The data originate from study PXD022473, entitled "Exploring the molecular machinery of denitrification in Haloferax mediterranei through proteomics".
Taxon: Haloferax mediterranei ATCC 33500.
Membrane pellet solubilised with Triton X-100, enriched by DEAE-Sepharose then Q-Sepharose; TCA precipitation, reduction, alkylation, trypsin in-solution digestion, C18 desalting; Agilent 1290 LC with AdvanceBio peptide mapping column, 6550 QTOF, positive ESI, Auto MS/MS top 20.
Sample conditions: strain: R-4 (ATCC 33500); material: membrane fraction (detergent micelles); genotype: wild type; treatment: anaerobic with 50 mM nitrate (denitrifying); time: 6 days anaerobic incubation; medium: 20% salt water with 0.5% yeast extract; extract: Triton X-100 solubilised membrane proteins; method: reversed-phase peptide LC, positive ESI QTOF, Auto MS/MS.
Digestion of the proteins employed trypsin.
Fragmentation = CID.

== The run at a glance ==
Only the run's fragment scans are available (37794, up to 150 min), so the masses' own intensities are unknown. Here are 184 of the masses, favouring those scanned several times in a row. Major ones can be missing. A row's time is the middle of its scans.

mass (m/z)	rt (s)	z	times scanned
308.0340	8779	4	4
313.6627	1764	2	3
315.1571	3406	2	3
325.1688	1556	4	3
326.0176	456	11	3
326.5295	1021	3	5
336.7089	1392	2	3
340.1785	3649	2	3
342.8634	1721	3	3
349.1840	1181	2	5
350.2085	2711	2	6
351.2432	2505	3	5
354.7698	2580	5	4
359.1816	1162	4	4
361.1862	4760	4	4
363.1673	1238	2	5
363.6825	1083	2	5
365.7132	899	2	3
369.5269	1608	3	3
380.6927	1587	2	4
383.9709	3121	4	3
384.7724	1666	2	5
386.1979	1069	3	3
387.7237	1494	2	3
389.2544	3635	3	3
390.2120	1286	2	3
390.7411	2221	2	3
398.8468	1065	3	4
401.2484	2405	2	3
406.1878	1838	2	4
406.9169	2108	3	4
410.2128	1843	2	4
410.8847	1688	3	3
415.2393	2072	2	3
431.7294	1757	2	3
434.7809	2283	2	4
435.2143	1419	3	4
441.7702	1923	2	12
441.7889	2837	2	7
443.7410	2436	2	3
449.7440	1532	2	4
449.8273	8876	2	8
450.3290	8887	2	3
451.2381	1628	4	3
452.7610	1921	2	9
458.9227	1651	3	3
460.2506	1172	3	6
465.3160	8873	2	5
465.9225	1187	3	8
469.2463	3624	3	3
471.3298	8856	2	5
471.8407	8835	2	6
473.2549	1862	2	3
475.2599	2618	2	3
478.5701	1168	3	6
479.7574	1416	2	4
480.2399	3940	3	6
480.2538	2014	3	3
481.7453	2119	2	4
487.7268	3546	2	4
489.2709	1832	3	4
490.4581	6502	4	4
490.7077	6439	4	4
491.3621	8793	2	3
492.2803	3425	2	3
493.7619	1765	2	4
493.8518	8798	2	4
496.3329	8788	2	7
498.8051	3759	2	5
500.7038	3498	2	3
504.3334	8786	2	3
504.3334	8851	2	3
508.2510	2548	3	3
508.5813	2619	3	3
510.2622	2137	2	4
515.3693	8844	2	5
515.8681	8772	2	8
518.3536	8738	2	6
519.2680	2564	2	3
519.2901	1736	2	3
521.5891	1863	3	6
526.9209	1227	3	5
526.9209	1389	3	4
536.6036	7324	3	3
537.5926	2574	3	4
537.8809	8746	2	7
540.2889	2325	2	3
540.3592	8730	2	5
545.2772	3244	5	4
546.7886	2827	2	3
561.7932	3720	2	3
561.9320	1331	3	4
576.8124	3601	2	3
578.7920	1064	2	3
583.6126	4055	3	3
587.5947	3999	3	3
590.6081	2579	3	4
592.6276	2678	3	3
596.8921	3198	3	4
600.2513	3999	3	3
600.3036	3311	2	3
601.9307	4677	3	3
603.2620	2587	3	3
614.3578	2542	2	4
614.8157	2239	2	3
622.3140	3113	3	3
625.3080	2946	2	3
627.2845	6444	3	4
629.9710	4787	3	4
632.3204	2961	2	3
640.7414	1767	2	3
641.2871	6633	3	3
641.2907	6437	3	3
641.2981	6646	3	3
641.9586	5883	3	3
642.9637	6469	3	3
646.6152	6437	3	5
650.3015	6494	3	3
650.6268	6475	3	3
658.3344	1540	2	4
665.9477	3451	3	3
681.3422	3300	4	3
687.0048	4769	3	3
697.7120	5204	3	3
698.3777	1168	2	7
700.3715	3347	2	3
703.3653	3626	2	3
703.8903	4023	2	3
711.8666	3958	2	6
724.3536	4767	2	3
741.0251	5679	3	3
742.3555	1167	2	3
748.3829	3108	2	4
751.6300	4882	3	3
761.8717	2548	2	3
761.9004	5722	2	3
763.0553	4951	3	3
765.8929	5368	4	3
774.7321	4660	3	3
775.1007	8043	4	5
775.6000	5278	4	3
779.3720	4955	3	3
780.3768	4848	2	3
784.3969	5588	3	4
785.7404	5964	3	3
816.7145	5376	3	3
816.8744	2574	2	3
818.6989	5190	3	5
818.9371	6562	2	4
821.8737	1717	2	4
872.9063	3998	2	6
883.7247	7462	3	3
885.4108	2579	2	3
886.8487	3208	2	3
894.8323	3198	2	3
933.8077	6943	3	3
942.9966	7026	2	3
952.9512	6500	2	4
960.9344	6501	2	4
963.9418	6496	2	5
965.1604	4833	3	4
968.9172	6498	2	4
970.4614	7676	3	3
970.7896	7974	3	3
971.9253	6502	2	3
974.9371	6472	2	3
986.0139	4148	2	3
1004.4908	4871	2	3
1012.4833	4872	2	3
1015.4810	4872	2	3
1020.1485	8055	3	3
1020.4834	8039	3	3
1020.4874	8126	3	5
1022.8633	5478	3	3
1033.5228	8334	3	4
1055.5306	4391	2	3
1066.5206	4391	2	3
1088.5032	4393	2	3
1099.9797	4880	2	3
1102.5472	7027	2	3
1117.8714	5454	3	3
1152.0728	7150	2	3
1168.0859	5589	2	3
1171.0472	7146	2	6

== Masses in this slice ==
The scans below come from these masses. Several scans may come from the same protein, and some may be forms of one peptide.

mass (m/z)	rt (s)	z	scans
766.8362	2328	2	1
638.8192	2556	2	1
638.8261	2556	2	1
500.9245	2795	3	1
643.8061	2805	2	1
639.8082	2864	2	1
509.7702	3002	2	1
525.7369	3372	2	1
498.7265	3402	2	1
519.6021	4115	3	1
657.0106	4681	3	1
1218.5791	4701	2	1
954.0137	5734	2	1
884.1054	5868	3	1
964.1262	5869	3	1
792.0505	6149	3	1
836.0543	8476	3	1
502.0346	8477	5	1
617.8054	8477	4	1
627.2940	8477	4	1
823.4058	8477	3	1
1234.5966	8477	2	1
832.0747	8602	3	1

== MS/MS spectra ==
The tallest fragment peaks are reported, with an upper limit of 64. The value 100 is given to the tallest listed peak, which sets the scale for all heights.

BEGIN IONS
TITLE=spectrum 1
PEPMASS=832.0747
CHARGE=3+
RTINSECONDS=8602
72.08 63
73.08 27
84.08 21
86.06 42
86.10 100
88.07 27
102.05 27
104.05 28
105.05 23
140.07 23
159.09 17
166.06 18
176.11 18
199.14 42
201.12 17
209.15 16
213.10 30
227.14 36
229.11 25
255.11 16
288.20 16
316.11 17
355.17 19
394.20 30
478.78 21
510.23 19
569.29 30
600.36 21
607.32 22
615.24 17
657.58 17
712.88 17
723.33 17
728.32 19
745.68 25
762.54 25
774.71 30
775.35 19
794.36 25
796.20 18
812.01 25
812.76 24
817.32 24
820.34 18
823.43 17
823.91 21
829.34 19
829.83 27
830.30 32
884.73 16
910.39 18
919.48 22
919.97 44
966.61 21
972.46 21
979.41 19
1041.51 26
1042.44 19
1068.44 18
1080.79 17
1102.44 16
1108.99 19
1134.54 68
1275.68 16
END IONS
Peptide: no peptide assigned

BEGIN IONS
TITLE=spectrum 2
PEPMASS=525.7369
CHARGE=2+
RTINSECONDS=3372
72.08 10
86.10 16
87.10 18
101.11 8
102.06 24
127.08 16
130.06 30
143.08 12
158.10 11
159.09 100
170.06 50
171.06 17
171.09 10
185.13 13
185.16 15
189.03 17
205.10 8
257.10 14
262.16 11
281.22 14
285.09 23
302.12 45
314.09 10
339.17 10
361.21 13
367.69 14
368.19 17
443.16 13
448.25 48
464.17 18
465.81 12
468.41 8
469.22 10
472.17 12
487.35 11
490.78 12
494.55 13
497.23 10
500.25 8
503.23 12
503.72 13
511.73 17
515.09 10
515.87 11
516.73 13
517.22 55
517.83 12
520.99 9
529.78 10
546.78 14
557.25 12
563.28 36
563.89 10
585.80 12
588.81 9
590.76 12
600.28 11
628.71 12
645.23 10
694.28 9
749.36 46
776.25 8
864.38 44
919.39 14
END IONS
Peptide: WDWDSVSR (0.99)
Source protein: Respiratory nitrate reductase subunit alpha (narG, I3R9M9)
Identified fragments: imm. W 159.09, prec-NH3²⁺ 517.22, y4 448.25, y6 749.36, b2 302.12, y7 864.38, y5 563.28, prec-H2O²⁺ 516.73

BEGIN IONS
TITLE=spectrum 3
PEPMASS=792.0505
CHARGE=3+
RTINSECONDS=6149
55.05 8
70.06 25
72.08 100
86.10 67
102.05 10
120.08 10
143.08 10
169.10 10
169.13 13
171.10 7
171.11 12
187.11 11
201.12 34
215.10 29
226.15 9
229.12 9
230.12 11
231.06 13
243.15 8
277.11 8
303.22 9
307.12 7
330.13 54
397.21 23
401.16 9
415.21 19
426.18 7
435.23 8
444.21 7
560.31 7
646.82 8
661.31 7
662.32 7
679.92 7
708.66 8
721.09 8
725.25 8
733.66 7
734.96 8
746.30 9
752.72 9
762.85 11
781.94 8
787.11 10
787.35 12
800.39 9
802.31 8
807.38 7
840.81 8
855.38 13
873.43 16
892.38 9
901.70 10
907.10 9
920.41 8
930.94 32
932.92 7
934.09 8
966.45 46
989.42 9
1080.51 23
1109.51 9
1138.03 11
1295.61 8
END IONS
Peptide: VDDIADFGVFVDLEEYEDKR (0.90)
Source protein: Translation initiation factor 2 subunit alpha (eif2A, I3R2C2)
Identified fragments: imm. V 72.08, imm. L/I 86.10, b3 330.13, y16²⁺ 966.45, internal DI-CO 201.12, y15²⁺ 930.94, y18²⁺ 1080.51, y14²⁺ 873.43, y19²⁺ 1138.03, a2 187.11, y12-NH3²⁺ 762.85, imm. F 120.08, imm. E 102.05, y2 303.22, internal DI 229.12, y10 1295.61

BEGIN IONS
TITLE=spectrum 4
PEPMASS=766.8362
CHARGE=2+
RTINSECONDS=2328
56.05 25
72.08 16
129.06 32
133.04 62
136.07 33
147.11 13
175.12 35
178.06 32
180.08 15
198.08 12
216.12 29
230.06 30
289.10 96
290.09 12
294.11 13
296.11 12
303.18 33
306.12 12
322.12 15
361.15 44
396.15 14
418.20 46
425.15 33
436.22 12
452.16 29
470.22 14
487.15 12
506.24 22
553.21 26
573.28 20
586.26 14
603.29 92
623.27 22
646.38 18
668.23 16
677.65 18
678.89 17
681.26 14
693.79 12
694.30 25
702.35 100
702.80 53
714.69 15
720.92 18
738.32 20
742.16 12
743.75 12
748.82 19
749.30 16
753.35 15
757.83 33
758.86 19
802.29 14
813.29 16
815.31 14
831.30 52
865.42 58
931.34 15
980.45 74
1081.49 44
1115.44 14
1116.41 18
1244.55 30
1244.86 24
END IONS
Peptide: GAC[+57.0215]YTDYVNADQR (0.90)
Source protein: Respiratory nitrate reductase subunit alpha (narG, I3R9M9)
Identified fragments: y6 702.35, b3 289.10, y5 603.29, y8 980.45, imm. C(cam) 133.04, y7 865.42, y11²⁺ 702.80, b7 831.30, y3 418.20, y9 1081.49, y1 175.12, internal C[+57.0215]YT 425.15, imm. Y 136.07, y2 303.18, prec-H2O²⁺ 757.83, b2 129.06, y10 1244.55, b4 452.16, b5 553.21, y11-NH3²⁺ 694.30, y12²⁺ 738.32, b7-H2O 813.29, imm. V 72.08, b6 668.23, y5-NH3 586.26, b10 1115.44, y11-H2O²⁺ 693.79

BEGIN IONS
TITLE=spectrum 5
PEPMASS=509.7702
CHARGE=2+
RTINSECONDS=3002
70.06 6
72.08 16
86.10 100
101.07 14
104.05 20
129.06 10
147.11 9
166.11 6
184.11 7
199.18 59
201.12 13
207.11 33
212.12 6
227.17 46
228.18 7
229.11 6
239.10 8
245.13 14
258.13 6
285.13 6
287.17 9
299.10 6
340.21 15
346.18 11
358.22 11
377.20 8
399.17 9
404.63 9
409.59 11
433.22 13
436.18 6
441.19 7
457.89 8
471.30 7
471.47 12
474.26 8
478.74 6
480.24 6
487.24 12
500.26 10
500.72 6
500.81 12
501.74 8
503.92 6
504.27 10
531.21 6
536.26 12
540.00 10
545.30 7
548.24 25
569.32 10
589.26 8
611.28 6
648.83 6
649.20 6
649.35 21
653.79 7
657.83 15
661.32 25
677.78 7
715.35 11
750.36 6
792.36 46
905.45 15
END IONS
Peptide: LLMLDSNGR (0.99)
Source protein: Respiratory nitrate reductase subunit alpha (narG, I3R9M9)
Identified fragments: imm. L/I 86.10, a2 199.18, b2 227.17, y7 792.36, y5 548.24, y6 661.32, imm. M 104.05, y8 905.45, b3-H2O 340.21, internal LM 245.13, y4 433.22, b3 358.22, y3 346.18, b4 471.30, y5-NH3 531.21

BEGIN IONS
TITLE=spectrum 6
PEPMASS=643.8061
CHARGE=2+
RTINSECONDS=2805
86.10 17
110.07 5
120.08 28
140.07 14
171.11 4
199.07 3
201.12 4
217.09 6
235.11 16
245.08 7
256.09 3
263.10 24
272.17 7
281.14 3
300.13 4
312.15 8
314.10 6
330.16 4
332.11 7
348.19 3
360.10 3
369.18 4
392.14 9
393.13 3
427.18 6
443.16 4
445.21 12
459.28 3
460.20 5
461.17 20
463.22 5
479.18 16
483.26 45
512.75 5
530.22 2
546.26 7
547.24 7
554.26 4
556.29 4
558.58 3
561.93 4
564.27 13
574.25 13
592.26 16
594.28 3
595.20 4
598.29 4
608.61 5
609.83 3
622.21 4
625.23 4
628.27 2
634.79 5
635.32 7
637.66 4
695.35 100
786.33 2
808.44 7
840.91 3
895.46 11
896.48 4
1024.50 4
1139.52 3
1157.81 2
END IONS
Peptide: FDESLPDPNPR (0.99)
Source protein: Respiratory nitrate reductase subunit alpha (narG, I3R9M9)
Identified fragments: y6 695.35, y4 483.26, imm. F 120.08, b2 263.10, b4-H2O 461.17, imm. L/I 86.10, b4 479.18, a2 235.11, b5 592.26, b5-H2O 574.25, a5 564.27, y8 895.46, b3 392.14, internal ESL-H2O 312.15, internal DE 245.08, internal DES 332.11, y7 808.44, y2 272.17, internal DES-H2O 314.10, prec-H2O²⁺ 634.79, y9²⁺ 512.75, y3-NH3 369.18, y9 1024.50, internal SL 201.12, internal ESL 330.16, y5 598.29, y10 1139.52, b7-H2O 786.33

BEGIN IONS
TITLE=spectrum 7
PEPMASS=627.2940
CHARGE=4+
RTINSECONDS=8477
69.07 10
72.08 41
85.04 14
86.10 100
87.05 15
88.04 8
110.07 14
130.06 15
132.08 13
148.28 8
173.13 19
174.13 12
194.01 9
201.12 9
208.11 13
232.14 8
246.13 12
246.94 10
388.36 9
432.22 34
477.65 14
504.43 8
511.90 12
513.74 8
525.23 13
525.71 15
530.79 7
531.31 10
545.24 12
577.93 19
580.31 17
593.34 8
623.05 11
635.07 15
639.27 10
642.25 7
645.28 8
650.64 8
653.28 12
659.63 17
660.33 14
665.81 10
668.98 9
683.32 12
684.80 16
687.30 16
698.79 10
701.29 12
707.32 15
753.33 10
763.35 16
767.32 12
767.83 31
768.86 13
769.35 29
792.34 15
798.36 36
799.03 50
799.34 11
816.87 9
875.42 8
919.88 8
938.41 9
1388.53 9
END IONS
Peptide: no confident match

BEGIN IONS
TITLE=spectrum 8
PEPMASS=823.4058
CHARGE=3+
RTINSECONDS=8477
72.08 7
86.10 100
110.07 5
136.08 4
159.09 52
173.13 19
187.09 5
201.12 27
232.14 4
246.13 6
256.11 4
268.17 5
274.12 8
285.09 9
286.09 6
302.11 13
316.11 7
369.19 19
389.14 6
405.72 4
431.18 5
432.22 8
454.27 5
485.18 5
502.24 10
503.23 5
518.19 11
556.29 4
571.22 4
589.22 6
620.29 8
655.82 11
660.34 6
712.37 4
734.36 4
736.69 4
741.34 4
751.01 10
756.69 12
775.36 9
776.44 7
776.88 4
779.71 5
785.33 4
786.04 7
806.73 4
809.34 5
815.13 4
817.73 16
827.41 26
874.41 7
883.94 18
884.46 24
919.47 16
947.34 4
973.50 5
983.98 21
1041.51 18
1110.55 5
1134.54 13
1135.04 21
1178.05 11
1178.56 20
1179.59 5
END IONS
Peptide: ISWDEALTEIAEHVVDEVEAGR (0.99)
Source protein: Respiratory nitrate reductase subunit alpha (narG, I3R9M9)
Identified fragments: imm. L/I 86.10, imm. W 159.09, b2 201.12, y15²⁺ 827.41, y20²⁺ M+1 1135.04, y18²⁺ 983.98, y21²⁺ M+1 1178.56, b3-H2O 369.19, a2 173.13, y19²⁺ 1041.51, y16²⁺ 883.94, prec-NH3³⁺ 817.73, y17²⁺ 919.47, internal WD 302.11, y20²⁺ 1134.54, internal SWDE 518.19, y12²⁺ 655.82, y21²⁺ 1178.05, b4 502.24, y7 775.36, y11²⁺ 620.29, internal SW 274.12, y4 432.22, imm. V 72.08, y8 874.41, internal DEA 316.11, internal SW-CO 246.13, y6 660.34, imm. H 110.07, y10 1110.55, y9 973.50, y14²⁺ 776.88, y13²⁺ 712.37, internal SW-H2O 256.11, y2 232.14

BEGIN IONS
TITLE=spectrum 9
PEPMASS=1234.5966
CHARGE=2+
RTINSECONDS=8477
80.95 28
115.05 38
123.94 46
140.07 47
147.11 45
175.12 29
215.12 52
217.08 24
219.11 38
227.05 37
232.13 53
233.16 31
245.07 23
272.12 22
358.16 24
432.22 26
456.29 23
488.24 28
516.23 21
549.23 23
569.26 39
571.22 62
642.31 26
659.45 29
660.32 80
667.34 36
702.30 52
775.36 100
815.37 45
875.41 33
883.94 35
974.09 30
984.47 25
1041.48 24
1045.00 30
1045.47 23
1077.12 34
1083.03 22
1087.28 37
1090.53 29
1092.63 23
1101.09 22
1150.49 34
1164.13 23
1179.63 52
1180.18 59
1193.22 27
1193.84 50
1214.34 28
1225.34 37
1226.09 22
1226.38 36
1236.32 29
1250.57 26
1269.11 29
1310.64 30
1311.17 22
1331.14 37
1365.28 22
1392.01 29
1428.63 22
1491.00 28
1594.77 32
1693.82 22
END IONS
Same neutral mass as scan 8, in a different charge state and at about the same time. Recurring here: scan 8's y4, y7 and y16²⁺.
Peptide: ISWDEALTEIAEHVVDEVEAGR (0.90)
Source protein: Respiratory nitrate reductase subunit alpha (narG, I3R9M9)
Identified fragments: y7 775.36, y6 660.32, y2-NH3 215.12, b6 702.30, y16²⁺ 883.94, y16-NH3²⁺ 875.41, b14 1594.77, y12 1310.64, y1 175.12, y4 432.22, y6-H2O 642.31, internal EVE 358.16, y19²⁺ 1041.48, b9 1045.47, b15 1693.82, prec-NH3²⁺ 1226.09

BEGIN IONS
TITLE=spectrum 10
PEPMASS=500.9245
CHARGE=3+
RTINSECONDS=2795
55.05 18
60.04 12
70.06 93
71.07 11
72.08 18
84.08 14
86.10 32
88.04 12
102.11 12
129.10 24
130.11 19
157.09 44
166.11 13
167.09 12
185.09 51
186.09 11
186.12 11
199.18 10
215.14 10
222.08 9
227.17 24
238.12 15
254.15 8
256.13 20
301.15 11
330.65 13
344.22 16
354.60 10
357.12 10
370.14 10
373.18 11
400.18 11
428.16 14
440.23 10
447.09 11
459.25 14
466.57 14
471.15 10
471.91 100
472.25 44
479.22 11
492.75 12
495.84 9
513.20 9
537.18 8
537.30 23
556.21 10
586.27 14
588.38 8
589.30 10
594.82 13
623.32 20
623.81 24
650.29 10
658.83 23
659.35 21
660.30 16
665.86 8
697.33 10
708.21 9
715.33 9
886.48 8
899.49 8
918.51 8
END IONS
Peptide: SPAGDGVDDVKEALK (0.99)
Source protein: Translation initiation factor 2 subunit alpha (eif2A, I3R2C2)
Identified fragments: imm. P 70.06, b2 185.09, a2 157.09, imm. L/I 86.10, y1-H2O 129.10, y10²⁺ 537.30, y13²⁺ 658.83, y12²⁺ 623.32, b3 256.13, imm. V 72.08, y6²⁺ 344.22, b3-H2O 238.12, y8²⁺ 459.25, y11²⁺ 594.82, imm. P M+1 71.07, y5 588.38, y8-H2O 899.49

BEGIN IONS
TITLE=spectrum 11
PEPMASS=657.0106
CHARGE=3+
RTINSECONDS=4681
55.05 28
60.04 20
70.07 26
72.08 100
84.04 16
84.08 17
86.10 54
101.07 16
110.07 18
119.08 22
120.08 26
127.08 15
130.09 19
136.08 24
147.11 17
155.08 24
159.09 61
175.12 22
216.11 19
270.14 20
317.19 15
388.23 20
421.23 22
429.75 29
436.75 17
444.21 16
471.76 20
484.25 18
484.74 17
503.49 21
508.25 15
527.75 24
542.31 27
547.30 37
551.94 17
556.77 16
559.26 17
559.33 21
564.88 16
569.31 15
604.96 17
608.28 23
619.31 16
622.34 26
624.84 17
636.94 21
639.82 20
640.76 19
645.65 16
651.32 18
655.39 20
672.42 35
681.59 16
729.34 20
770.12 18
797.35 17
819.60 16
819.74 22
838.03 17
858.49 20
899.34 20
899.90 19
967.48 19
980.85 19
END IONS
Peptide: GLC[+57.0215]HISEVASGWIK[+43.0058]NVR (0.90)
Source protein: Translation initiation factor 2 subunit alpha (eif2A, I3R2C2)
Identified fragments: imm. V 72.08, imm. W 159.09, imm. L/I 86.10, y5 672.42, y6²⁺ 429.75, y4-NH3 542.31, b10²⁺ 527.75, y6-NH3²⁺ 421.23, y1 175.12, y4 559.33, y3 388.23, y5-NH3 655.39, y6 858.49, imm. S 60.04, b9 967.48, b9²⁺ 484.25, prec-NH3³⁺ 651.32, imm. H 110.07, b7 797.35

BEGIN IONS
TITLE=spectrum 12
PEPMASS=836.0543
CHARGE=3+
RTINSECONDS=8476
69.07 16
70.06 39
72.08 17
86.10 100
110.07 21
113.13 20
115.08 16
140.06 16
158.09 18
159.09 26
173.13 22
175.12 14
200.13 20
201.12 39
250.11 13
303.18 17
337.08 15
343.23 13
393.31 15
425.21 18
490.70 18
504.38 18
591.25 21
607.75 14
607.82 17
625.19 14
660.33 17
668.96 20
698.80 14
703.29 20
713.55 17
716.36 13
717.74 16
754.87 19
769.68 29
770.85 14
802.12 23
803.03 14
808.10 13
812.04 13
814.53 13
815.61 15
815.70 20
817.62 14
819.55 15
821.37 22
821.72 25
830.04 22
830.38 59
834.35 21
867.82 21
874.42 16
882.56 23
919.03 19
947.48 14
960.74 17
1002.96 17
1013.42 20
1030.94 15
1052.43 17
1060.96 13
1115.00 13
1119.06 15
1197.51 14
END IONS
Peptide: ISWDEALTEIAEHVVDEVEAGR and a calcium ion in place of two protons (+37.947 Da), position not fixed by the fragments (0.35)
Source protein: Respiratory nitrate reductase subunit alpha (narG, I3R9M9), if the peptide is right
Identified fragments: imm. L/I 86.10, prec-NH3³⁺ 830.38, b2 201.12, imm. W 159.09, a2 173.13, prec-H2O³⁺ 830.04, imm. H 110.07, y1-NH3 158.09, y3 303.18, imm. V 72.08, y18²⁺ 1002.96, y6 660.33, y8 874.42, y1 175.12

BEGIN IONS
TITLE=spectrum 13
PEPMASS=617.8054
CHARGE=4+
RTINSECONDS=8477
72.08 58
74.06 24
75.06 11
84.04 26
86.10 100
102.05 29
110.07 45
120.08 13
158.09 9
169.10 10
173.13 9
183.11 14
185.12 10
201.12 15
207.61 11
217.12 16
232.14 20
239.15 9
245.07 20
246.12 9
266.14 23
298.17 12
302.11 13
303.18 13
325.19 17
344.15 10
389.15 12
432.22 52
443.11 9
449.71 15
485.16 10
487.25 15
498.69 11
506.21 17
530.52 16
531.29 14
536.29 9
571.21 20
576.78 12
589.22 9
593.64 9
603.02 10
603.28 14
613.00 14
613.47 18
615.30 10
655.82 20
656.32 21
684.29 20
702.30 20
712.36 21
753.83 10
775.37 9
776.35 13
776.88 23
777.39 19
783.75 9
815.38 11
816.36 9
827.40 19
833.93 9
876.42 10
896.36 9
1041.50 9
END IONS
The same neutral mass as scan 8, in a different charge state and at about the same time. The peaks in common include scan 8's b2, y2, y4, y12²⁺, y13²⁺, y14²⁺, y15²⁺ and y19²⁺.
Peptide: ISWDEALTEIAEHVVDEVEAGR (0.99)
Source protein: Respiratory nitrate reductase subunit alpha (narG, I3R9M9)
Identified fragments: imm. L/I 86.10, imm. V 72.08, y4 432.22, imm. H 110.07, imm. E 102.05, imm. E-H2O 84.04, imm. T 74.06, y5²⁺ 266.14, y14²⁺ 776.88, y13²⁺ 712.36, y18³⁺ 656.32, y2 232.14, b6 702.30, y12²⁺ 655.82, b6-H2O 684.29, y15²⁺ 827.40, b2 201.12, y9²⁺ 487.25, y5 531.29, b2-H2O 183.11, y3 303.18, internal WD 302.11, internal SWD 389.15, y4-H2O²⁺ 207.61, b7 815.38, y1-NH3 158.09, y19²⁺ 1041.50, a2 173.13

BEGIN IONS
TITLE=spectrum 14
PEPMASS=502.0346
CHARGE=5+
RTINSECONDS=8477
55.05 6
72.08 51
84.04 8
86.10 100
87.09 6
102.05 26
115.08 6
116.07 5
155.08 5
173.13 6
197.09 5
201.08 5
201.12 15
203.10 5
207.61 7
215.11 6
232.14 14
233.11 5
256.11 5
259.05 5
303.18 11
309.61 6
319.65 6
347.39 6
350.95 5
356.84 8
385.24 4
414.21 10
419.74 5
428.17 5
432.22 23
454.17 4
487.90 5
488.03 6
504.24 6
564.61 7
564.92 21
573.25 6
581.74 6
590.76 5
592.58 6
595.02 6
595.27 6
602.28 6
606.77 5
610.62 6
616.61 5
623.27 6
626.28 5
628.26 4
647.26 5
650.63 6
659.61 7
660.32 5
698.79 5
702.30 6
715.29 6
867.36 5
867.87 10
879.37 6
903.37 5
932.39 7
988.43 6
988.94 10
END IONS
Peptide: ISWDEALTEIAEHVVDEVEAGR, carrying a calcium ion in place of two protons (+37.947 Da) at an undetermined site (0.40)
Source protein: Respiratory nitrate reductase subunit alpha (narG, I3R9M9), if the peptide is right
Identified fragments: imm. L/I 86.10, imm. V 72.08, imm. E 102.05, y4 432.22, b2 201.12, y2 232.14, y3 303.18, y4-H2O 414.21, b17²⁺ M+1 988.94, imm. E-H2O 84.04, y4-H2O²⁺ 207.61, a2 173.13, y2-NH3 215.11, b6 702.30, y16³⁺ 602.28, b17²⁺ 988.43, internal EA 201.08, y6 660.32

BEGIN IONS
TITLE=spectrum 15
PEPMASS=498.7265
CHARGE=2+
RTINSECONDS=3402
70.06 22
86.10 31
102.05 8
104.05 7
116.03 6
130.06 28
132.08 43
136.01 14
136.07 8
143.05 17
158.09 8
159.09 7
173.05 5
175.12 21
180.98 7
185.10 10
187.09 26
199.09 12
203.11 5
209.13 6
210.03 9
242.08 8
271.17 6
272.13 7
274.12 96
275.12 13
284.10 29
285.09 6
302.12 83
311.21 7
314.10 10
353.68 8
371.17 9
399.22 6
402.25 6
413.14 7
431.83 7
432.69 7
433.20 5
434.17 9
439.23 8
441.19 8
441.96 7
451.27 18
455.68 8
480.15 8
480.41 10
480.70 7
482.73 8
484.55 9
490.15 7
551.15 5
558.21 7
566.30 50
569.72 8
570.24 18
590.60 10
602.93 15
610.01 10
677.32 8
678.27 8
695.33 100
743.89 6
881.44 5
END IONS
Peptide: DWEDLYR (0.95)
Source protein: Respiratory nitrate reductase subunit alpha (narG, I3R9M9)
Identified fragments: y5 695.33, a2 274.12, b2 302.12, y4 566.30, imm. L/I 86.10, b2-H2O 284.10, y1 175.12, y3 451.27, y1-NH3 158.09, imm. Y 136.07, imm. E 102.05, y5-H2O 677.32, y6-NH3²⁺ 432.69, b3-H2O 413.14

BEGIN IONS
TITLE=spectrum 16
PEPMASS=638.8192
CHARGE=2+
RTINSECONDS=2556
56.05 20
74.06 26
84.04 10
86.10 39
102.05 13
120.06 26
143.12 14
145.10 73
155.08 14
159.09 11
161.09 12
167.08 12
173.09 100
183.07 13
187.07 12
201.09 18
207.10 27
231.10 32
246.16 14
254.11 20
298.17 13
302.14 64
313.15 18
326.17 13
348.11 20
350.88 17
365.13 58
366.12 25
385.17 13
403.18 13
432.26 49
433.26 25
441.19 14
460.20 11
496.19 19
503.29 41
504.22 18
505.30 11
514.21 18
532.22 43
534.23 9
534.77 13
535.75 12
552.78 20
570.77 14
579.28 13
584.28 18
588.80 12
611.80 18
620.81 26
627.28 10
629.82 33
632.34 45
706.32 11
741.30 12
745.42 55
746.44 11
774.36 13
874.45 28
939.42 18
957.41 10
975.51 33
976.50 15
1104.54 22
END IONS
Peptide: TAETELEASVAR (0.90)
Source protein: Translation initiation factor 2 subunit alpha (eif2A, I3R2C2)
Identified fragments: b2 173.09, a2 145.10, b3 302.14, y7 745.42, y4 432.26, y6 632.34, b5 532.22, y5 503.29, imm. L/I 86.10, y9 975.51, prec-H2O²⁺ 629.82, internal ET 231.10, y8 874.45, a1 74.06, y10 1104.54, y10²⁺ 552.78, internal AE 201.09, b5-H2O 514.21, y2 246.16, b2-H2O 155.08, b4 403.18, b4-H2O 385.17, internal AE-H2O 183.07, b7 774.36, imm. E 102.05

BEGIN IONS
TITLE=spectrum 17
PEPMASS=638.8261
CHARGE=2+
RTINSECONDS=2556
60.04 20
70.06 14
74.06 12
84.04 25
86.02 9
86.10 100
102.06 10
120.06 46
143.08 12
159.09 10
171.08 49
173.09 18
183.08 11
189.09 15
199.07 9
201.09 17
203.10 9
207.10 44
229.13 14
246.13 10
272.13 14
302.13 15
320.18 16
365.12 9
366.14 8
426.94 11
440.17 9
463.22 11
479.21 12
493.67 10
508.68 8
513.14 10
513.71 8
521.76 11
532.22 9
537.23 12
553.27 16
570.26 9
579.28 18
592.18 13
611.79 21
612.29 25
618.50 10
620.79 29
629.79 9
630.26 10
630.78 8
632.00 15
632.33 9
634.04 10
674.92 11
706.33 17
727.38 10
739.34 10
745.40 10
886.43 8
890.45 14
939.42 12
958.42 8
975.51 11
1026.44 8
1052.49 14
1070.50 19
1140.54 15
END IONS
Same precursor as scan 16 and at about the same time. Shared peaks include that scan's b2, b3, b5, y6 and y9.
Peptide: TAETELEASVAR (0.90)
Source protein: Translation initiation factor 2 subunit alpha (eif2A, I3R2C2)
Identified fragments: imm. L/I 86.10, imm. E-H2O 84.04, imm. S 60.04, b2 173.09, b3 302.13, y2-NH3 229.13, a1 74.06, y9 975.51, y7 745.40, y6 632.33, b5 532.22

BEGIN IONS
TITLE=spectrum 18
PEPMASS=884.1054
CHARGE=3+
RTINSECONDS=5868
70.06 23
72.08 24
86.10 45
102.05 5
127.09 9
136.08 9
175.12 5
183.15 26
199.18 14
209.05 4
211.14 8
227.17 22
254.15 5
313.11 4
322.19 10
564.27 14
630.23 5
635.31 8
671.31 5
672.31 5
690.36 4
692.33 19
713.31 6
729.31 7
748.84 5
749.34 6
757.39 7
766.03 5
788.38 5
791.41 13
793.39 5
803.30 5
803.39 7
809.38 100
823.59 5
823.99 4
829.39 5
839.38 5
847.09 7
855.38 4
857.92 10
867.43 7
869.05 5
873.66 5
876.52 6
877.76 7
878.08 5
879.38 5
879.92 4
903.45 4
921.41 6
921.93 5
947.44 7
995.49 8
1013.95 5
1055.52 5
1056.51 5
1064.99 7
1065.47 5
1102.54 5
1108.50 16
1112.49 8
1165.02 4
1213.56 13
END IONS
Peptide: AAEGDGEVPDEIELAVTYVGAPEYR (0.90)
Source protein: Translation initiation factor 2 subunit alpha (eif2A, I3R2C2)
Identified fragments: imm. L/I 86.10, imm. V 72.08, imm. P 70.06, y6 692.33, y4 564.27, y7 791.41, imm. Y 136.08, y5 635.31, b8 729.31, y9 M+1 1056.51, b7 630.23, prec-H2O³⁺ 878.08, y9 1055.52, y1 175.12, imm. E 102.05

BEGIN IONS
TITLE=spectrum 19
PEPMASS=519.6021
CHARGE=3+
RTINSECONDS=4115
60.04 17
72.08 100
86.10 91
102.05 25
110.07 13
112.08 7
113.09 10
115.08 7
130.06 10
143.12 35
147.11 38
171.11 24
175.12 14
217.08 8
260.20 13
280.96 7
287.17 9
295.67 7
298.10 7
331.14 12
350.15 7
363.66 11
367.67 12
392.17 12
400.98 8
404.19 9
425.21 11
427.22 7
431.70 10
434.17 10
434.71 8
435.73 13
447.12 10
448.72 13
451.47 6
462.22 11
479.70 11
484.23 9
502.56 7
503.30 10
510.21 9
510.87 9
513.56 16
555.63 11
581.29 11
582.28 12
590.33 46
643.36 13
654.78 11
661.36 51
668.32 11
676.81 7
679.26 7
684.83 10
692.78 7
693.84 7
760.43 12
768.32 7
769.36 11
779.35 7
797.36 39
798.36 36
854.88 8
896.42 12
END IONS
Compared with scan 11, the neutral mass is about 412.23 Da lighter. Shared peaks include that scan's b7 and b9²⁺. Shifted by that mass: that scan's y4 to 147.11 (y1 here), y5 to 260.20 (y2 here).
Peptide: GLC[+57.0215]HISEVASGWIK (0.99)
Source protein: Translation initiation factor 2 subunit alpha (eif2A, I3R2C2)
Identified fragments: imm. V 72.08, imm. L/I 86.10, y6 661.36, y5 590.33, b7 797.36, y1 147.11, a2 143.12, imm. E 102.05, b2 171.11, imm. S 60.04, b8²⁺ 448.72, y2 260.20, imm. H 110.07, y6-H2O 643.36, y7 760.43, b8 896.42, b3 331.14, b5 581.29, a7 769.36, b6 668.32, y4 503.30, y12-H2O²⁺ 684.83, b9²⁺ 484.23, internal SE 217.08, y5²⁺ 295.67, b7-H2O 779.35, internal C[+57.0215]H 298.10, y12²⁺ 693.84

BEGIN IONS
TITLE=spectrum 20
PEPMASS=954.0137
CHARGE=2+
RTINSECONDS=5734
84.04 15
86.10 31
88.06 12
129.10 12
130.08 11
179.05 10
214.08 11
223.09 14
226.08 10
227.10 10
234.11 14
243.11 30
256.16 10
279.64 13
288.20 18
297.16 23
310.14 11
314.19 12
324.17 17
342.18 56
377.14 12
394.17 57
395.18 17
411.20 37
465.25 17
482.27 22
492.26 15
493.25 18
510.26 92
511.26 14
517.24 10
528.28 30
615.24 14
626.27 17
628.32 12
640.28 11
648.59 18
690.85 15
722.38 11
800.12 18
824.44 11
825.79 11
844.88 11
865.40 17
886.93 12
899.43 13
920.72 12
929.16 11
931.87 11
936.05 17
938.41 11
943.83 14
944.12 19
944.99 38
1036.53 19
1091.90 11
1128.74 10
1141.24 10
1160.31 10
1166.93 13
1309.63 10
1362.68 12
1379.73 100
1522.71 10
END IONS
Peptide: QNVSVPFVNVTGYVDLR (0.90)
Source protein: Translation initiation factor 2 subunit alpha (eif2A, I3R2C2)
Identified fragments: y12 1379.73, b5-H2O 510.26, b3 342.18, prec-H2O²⁺ 944.99, b4-H2O 411.20, imm. L/I 86.10, b2 243.11, b5 528.28, y9 1036.53, y2 288.20, b3-H2O 324.17, b5-NH3 511.26, y12-NH3 1362.68, a3 314.19, y15-NH3²⁺ 824.44, y6 722.38, b2-NH3 226.08

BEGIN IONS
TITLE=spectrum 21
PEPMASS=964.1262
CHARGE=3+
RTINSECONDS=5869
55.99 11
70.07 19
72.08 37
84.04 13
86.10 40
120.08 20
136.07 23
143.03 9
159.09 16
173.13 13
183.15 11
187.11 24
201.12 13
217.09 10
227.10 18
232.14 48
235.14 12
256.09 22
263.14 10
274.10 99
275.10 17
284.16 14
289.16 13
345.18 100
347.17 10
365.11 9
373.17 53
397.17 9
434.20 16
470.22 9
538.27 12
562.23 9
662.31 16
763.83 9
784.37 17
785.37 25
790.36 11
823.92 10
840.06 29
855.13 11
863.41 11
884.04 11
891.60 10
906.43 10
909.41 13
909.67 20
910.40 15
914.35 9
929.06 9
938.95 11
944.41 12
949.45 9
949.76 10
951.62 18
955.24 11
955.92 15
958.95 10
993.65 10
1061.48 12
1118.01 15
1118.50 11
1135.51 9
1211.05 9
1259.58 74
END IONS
Peptide: ASDVPSVNTDADRPEWMLLMLDSN[+0.9840]GR (0.90)
Source protein: Respiratory nitrate reductase subunit alpha (narG, I3R9M9)
Identified fragments: a4 345.18, b3 274.10, y22²⁺ 1259.58, b4 373.17, y2 232.14, imm. L/I 86.10, imm. V 72.08, internal SV 187.11, b3-H2O 256.09, imm. P 70.07, internal PE 227.10, y4 434.20, imm. W 159.09, y6 662.31, y19²⁺ 1118.01, internal VPS 284.16, imm. E-H2O 84.04, y8 906.43, y3 347.17, y21²⁺ 1211.05, b5 470.22

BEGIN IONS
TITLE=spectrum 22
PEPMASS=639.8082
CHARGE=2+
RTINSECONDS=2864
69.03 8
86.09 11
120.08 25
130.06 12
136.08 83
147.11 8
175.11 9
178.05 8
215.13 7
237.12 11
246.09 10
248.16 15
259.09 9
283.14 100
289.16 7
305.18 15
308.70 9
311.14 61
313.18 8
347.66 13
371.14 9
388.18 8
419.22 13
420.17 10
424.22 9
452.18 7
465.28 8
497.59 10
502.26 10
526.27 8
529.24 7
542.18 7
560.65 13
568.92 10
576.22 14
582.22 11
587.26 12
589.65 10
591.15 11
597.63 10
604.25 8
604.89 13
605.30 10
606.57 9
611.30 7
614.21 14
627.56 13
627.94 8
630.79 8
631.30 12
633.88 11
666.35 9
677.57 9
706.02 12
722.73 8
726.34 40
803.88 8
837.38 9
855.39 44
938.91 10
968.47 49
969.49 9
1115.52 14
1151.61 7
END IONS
Peptide: YFLESGYNGTK (0.99)
Source protein: Respiratory nitrate reductase subunit alpha (narG, I3R9M9)
Identified fragments: a2 283.14, imm. Y 136.08, b2 311.14, y9 968.47, y8 855.39, y7 726.34, imm. F 120.08, y3 305.18, y2 248.16, y10 1115.52, y4 419.22, prec-NH3²⁺ 631.30, imm. L/I 86.09, b3 424.22, y8-H2O 837.38, prec-H2O²⁺ 630.79, y1 147.11

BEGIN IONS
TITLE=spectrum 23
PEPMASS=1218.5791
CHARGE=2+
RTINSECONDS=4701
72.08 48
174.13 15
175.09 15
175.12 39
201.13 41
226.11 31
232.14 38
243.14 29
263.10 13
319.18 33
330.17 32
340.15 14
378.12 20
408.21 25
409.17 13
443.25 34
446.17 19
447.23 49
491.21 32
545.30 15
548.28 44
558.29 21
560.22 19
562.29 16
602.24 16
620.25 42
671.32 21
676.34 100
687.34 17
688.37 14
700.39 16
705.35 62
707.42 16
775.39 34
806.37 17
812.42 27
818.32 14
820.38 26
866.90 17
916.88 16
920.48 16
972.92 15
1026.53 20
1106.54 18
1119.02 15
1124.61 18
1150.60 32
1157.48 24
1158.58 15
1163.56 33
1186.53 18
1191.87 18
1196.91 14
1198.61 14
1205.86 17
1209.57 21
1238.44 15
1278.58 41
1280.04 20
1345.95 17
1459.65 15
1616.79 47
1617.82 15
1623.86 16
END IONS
Peptide: SIELDFDPQLDGETTVQTQSGR (0.99)
Source protein: Respiratory nitrate reductase subunit alpha (narG, I3R9M9)
Identified fragments: y6 676.34, b6 705.35, y4 447.23, imm. V 72.08, y15 1616.79, y5 548.28, y12 1278.58, b2 201.13, y1 175.12, y2 232.14, b4 443.25, y11 1163.56, y3 319.18, b3 330.17, internal IE 243.14, b7 820.38, prec-H2O²⁺ 1209.57, y10 1106.54, b6-H2O 687.34, b13 1459.65, b10 1158.58

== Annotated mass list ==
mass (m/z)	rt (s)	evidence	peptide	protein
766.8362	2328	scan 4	GAC[+57.0215]YTDYVNADQR	narG
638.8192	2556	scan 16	TAETELEASVAR	eif2A
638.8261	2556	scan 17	TAETELEASVAR	eif2A
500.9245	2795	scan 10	SPAGDGVDDVKEALK	eif2A
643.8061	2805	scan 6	FDESLPDPNPR	narG
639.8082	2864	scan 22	YFLESGYNGTK	narG
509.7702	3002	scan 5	LLMLDSNGR	narG
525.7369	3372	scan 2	WDWDSVSR	narG
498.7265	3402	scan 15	DWEDLYR	narG
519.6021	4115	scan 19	GLC[+57.0215]HISEVASGWIK	eif2A
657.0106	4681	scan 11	GLC[+57.0215]HISEVASGWIK[+43.0058]NVR	eif2A
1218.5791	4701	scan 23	SIELDFDPQLDGETTVQTQSGR	narG
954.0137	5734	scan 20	QNVSVPFVNVTGYVDLR	eif2A
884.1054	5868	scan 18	AAEGDGEVPDEIELAVTYVGAPEYR	eif2A
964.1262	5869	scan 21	ASDVPSVNTDADRPEWMLLMLDSN[+0.9840]GR	narG
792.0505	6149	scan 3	VDDIADFGVFVDLEEYEDKR	eif2A
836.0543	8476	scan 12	ISWDEALTEIAEHVVDEVEAGR, carrying a calcium ion in place of two protons (+37.947 Da) at an undetermined site (only a guess)	narG, if the peptide is right
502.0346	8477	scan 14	ISWDEALTEIAEHVVDEVEAGR with a calcium ion in place of two protons (+37.947 Da); the site is not settled (only a guess)	narG, if the peptide is right
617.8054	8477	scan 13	ISWDEALTEIAEHVVDEVEAGR	narG
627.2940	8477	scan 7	unlabelled	-
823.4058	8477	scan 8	ISWDEALTEIAEHVVDEVEAGR	narG
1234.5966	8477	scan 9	ISWDEALTEIAEHVVDEVEAGR	narG
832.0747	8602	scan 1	unlabelled	-

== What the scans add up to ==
- Scans 2, 4, 5, 6, 8, 9, 13, 15, 21, 22 and 23: 9 peptides of Respiratory nitrate reductase subunit alpha (narG, I3R9M9). These scans cover residues 91-97, 100-107, 141-151, 156-168, 187-208, 293-303, 371-396 and 416-437 of its 984 residues. Scans 12 and 14 may belong here too.
- Scans 3, 10, 11, 16, 17, 18, 19 and 20: 7 peptides of Translation initiation factor 2 subunit alpha (eif2A, I3R2C2). These scans cover residues 17-53, 166-222 and 232-243 of its 266 residues.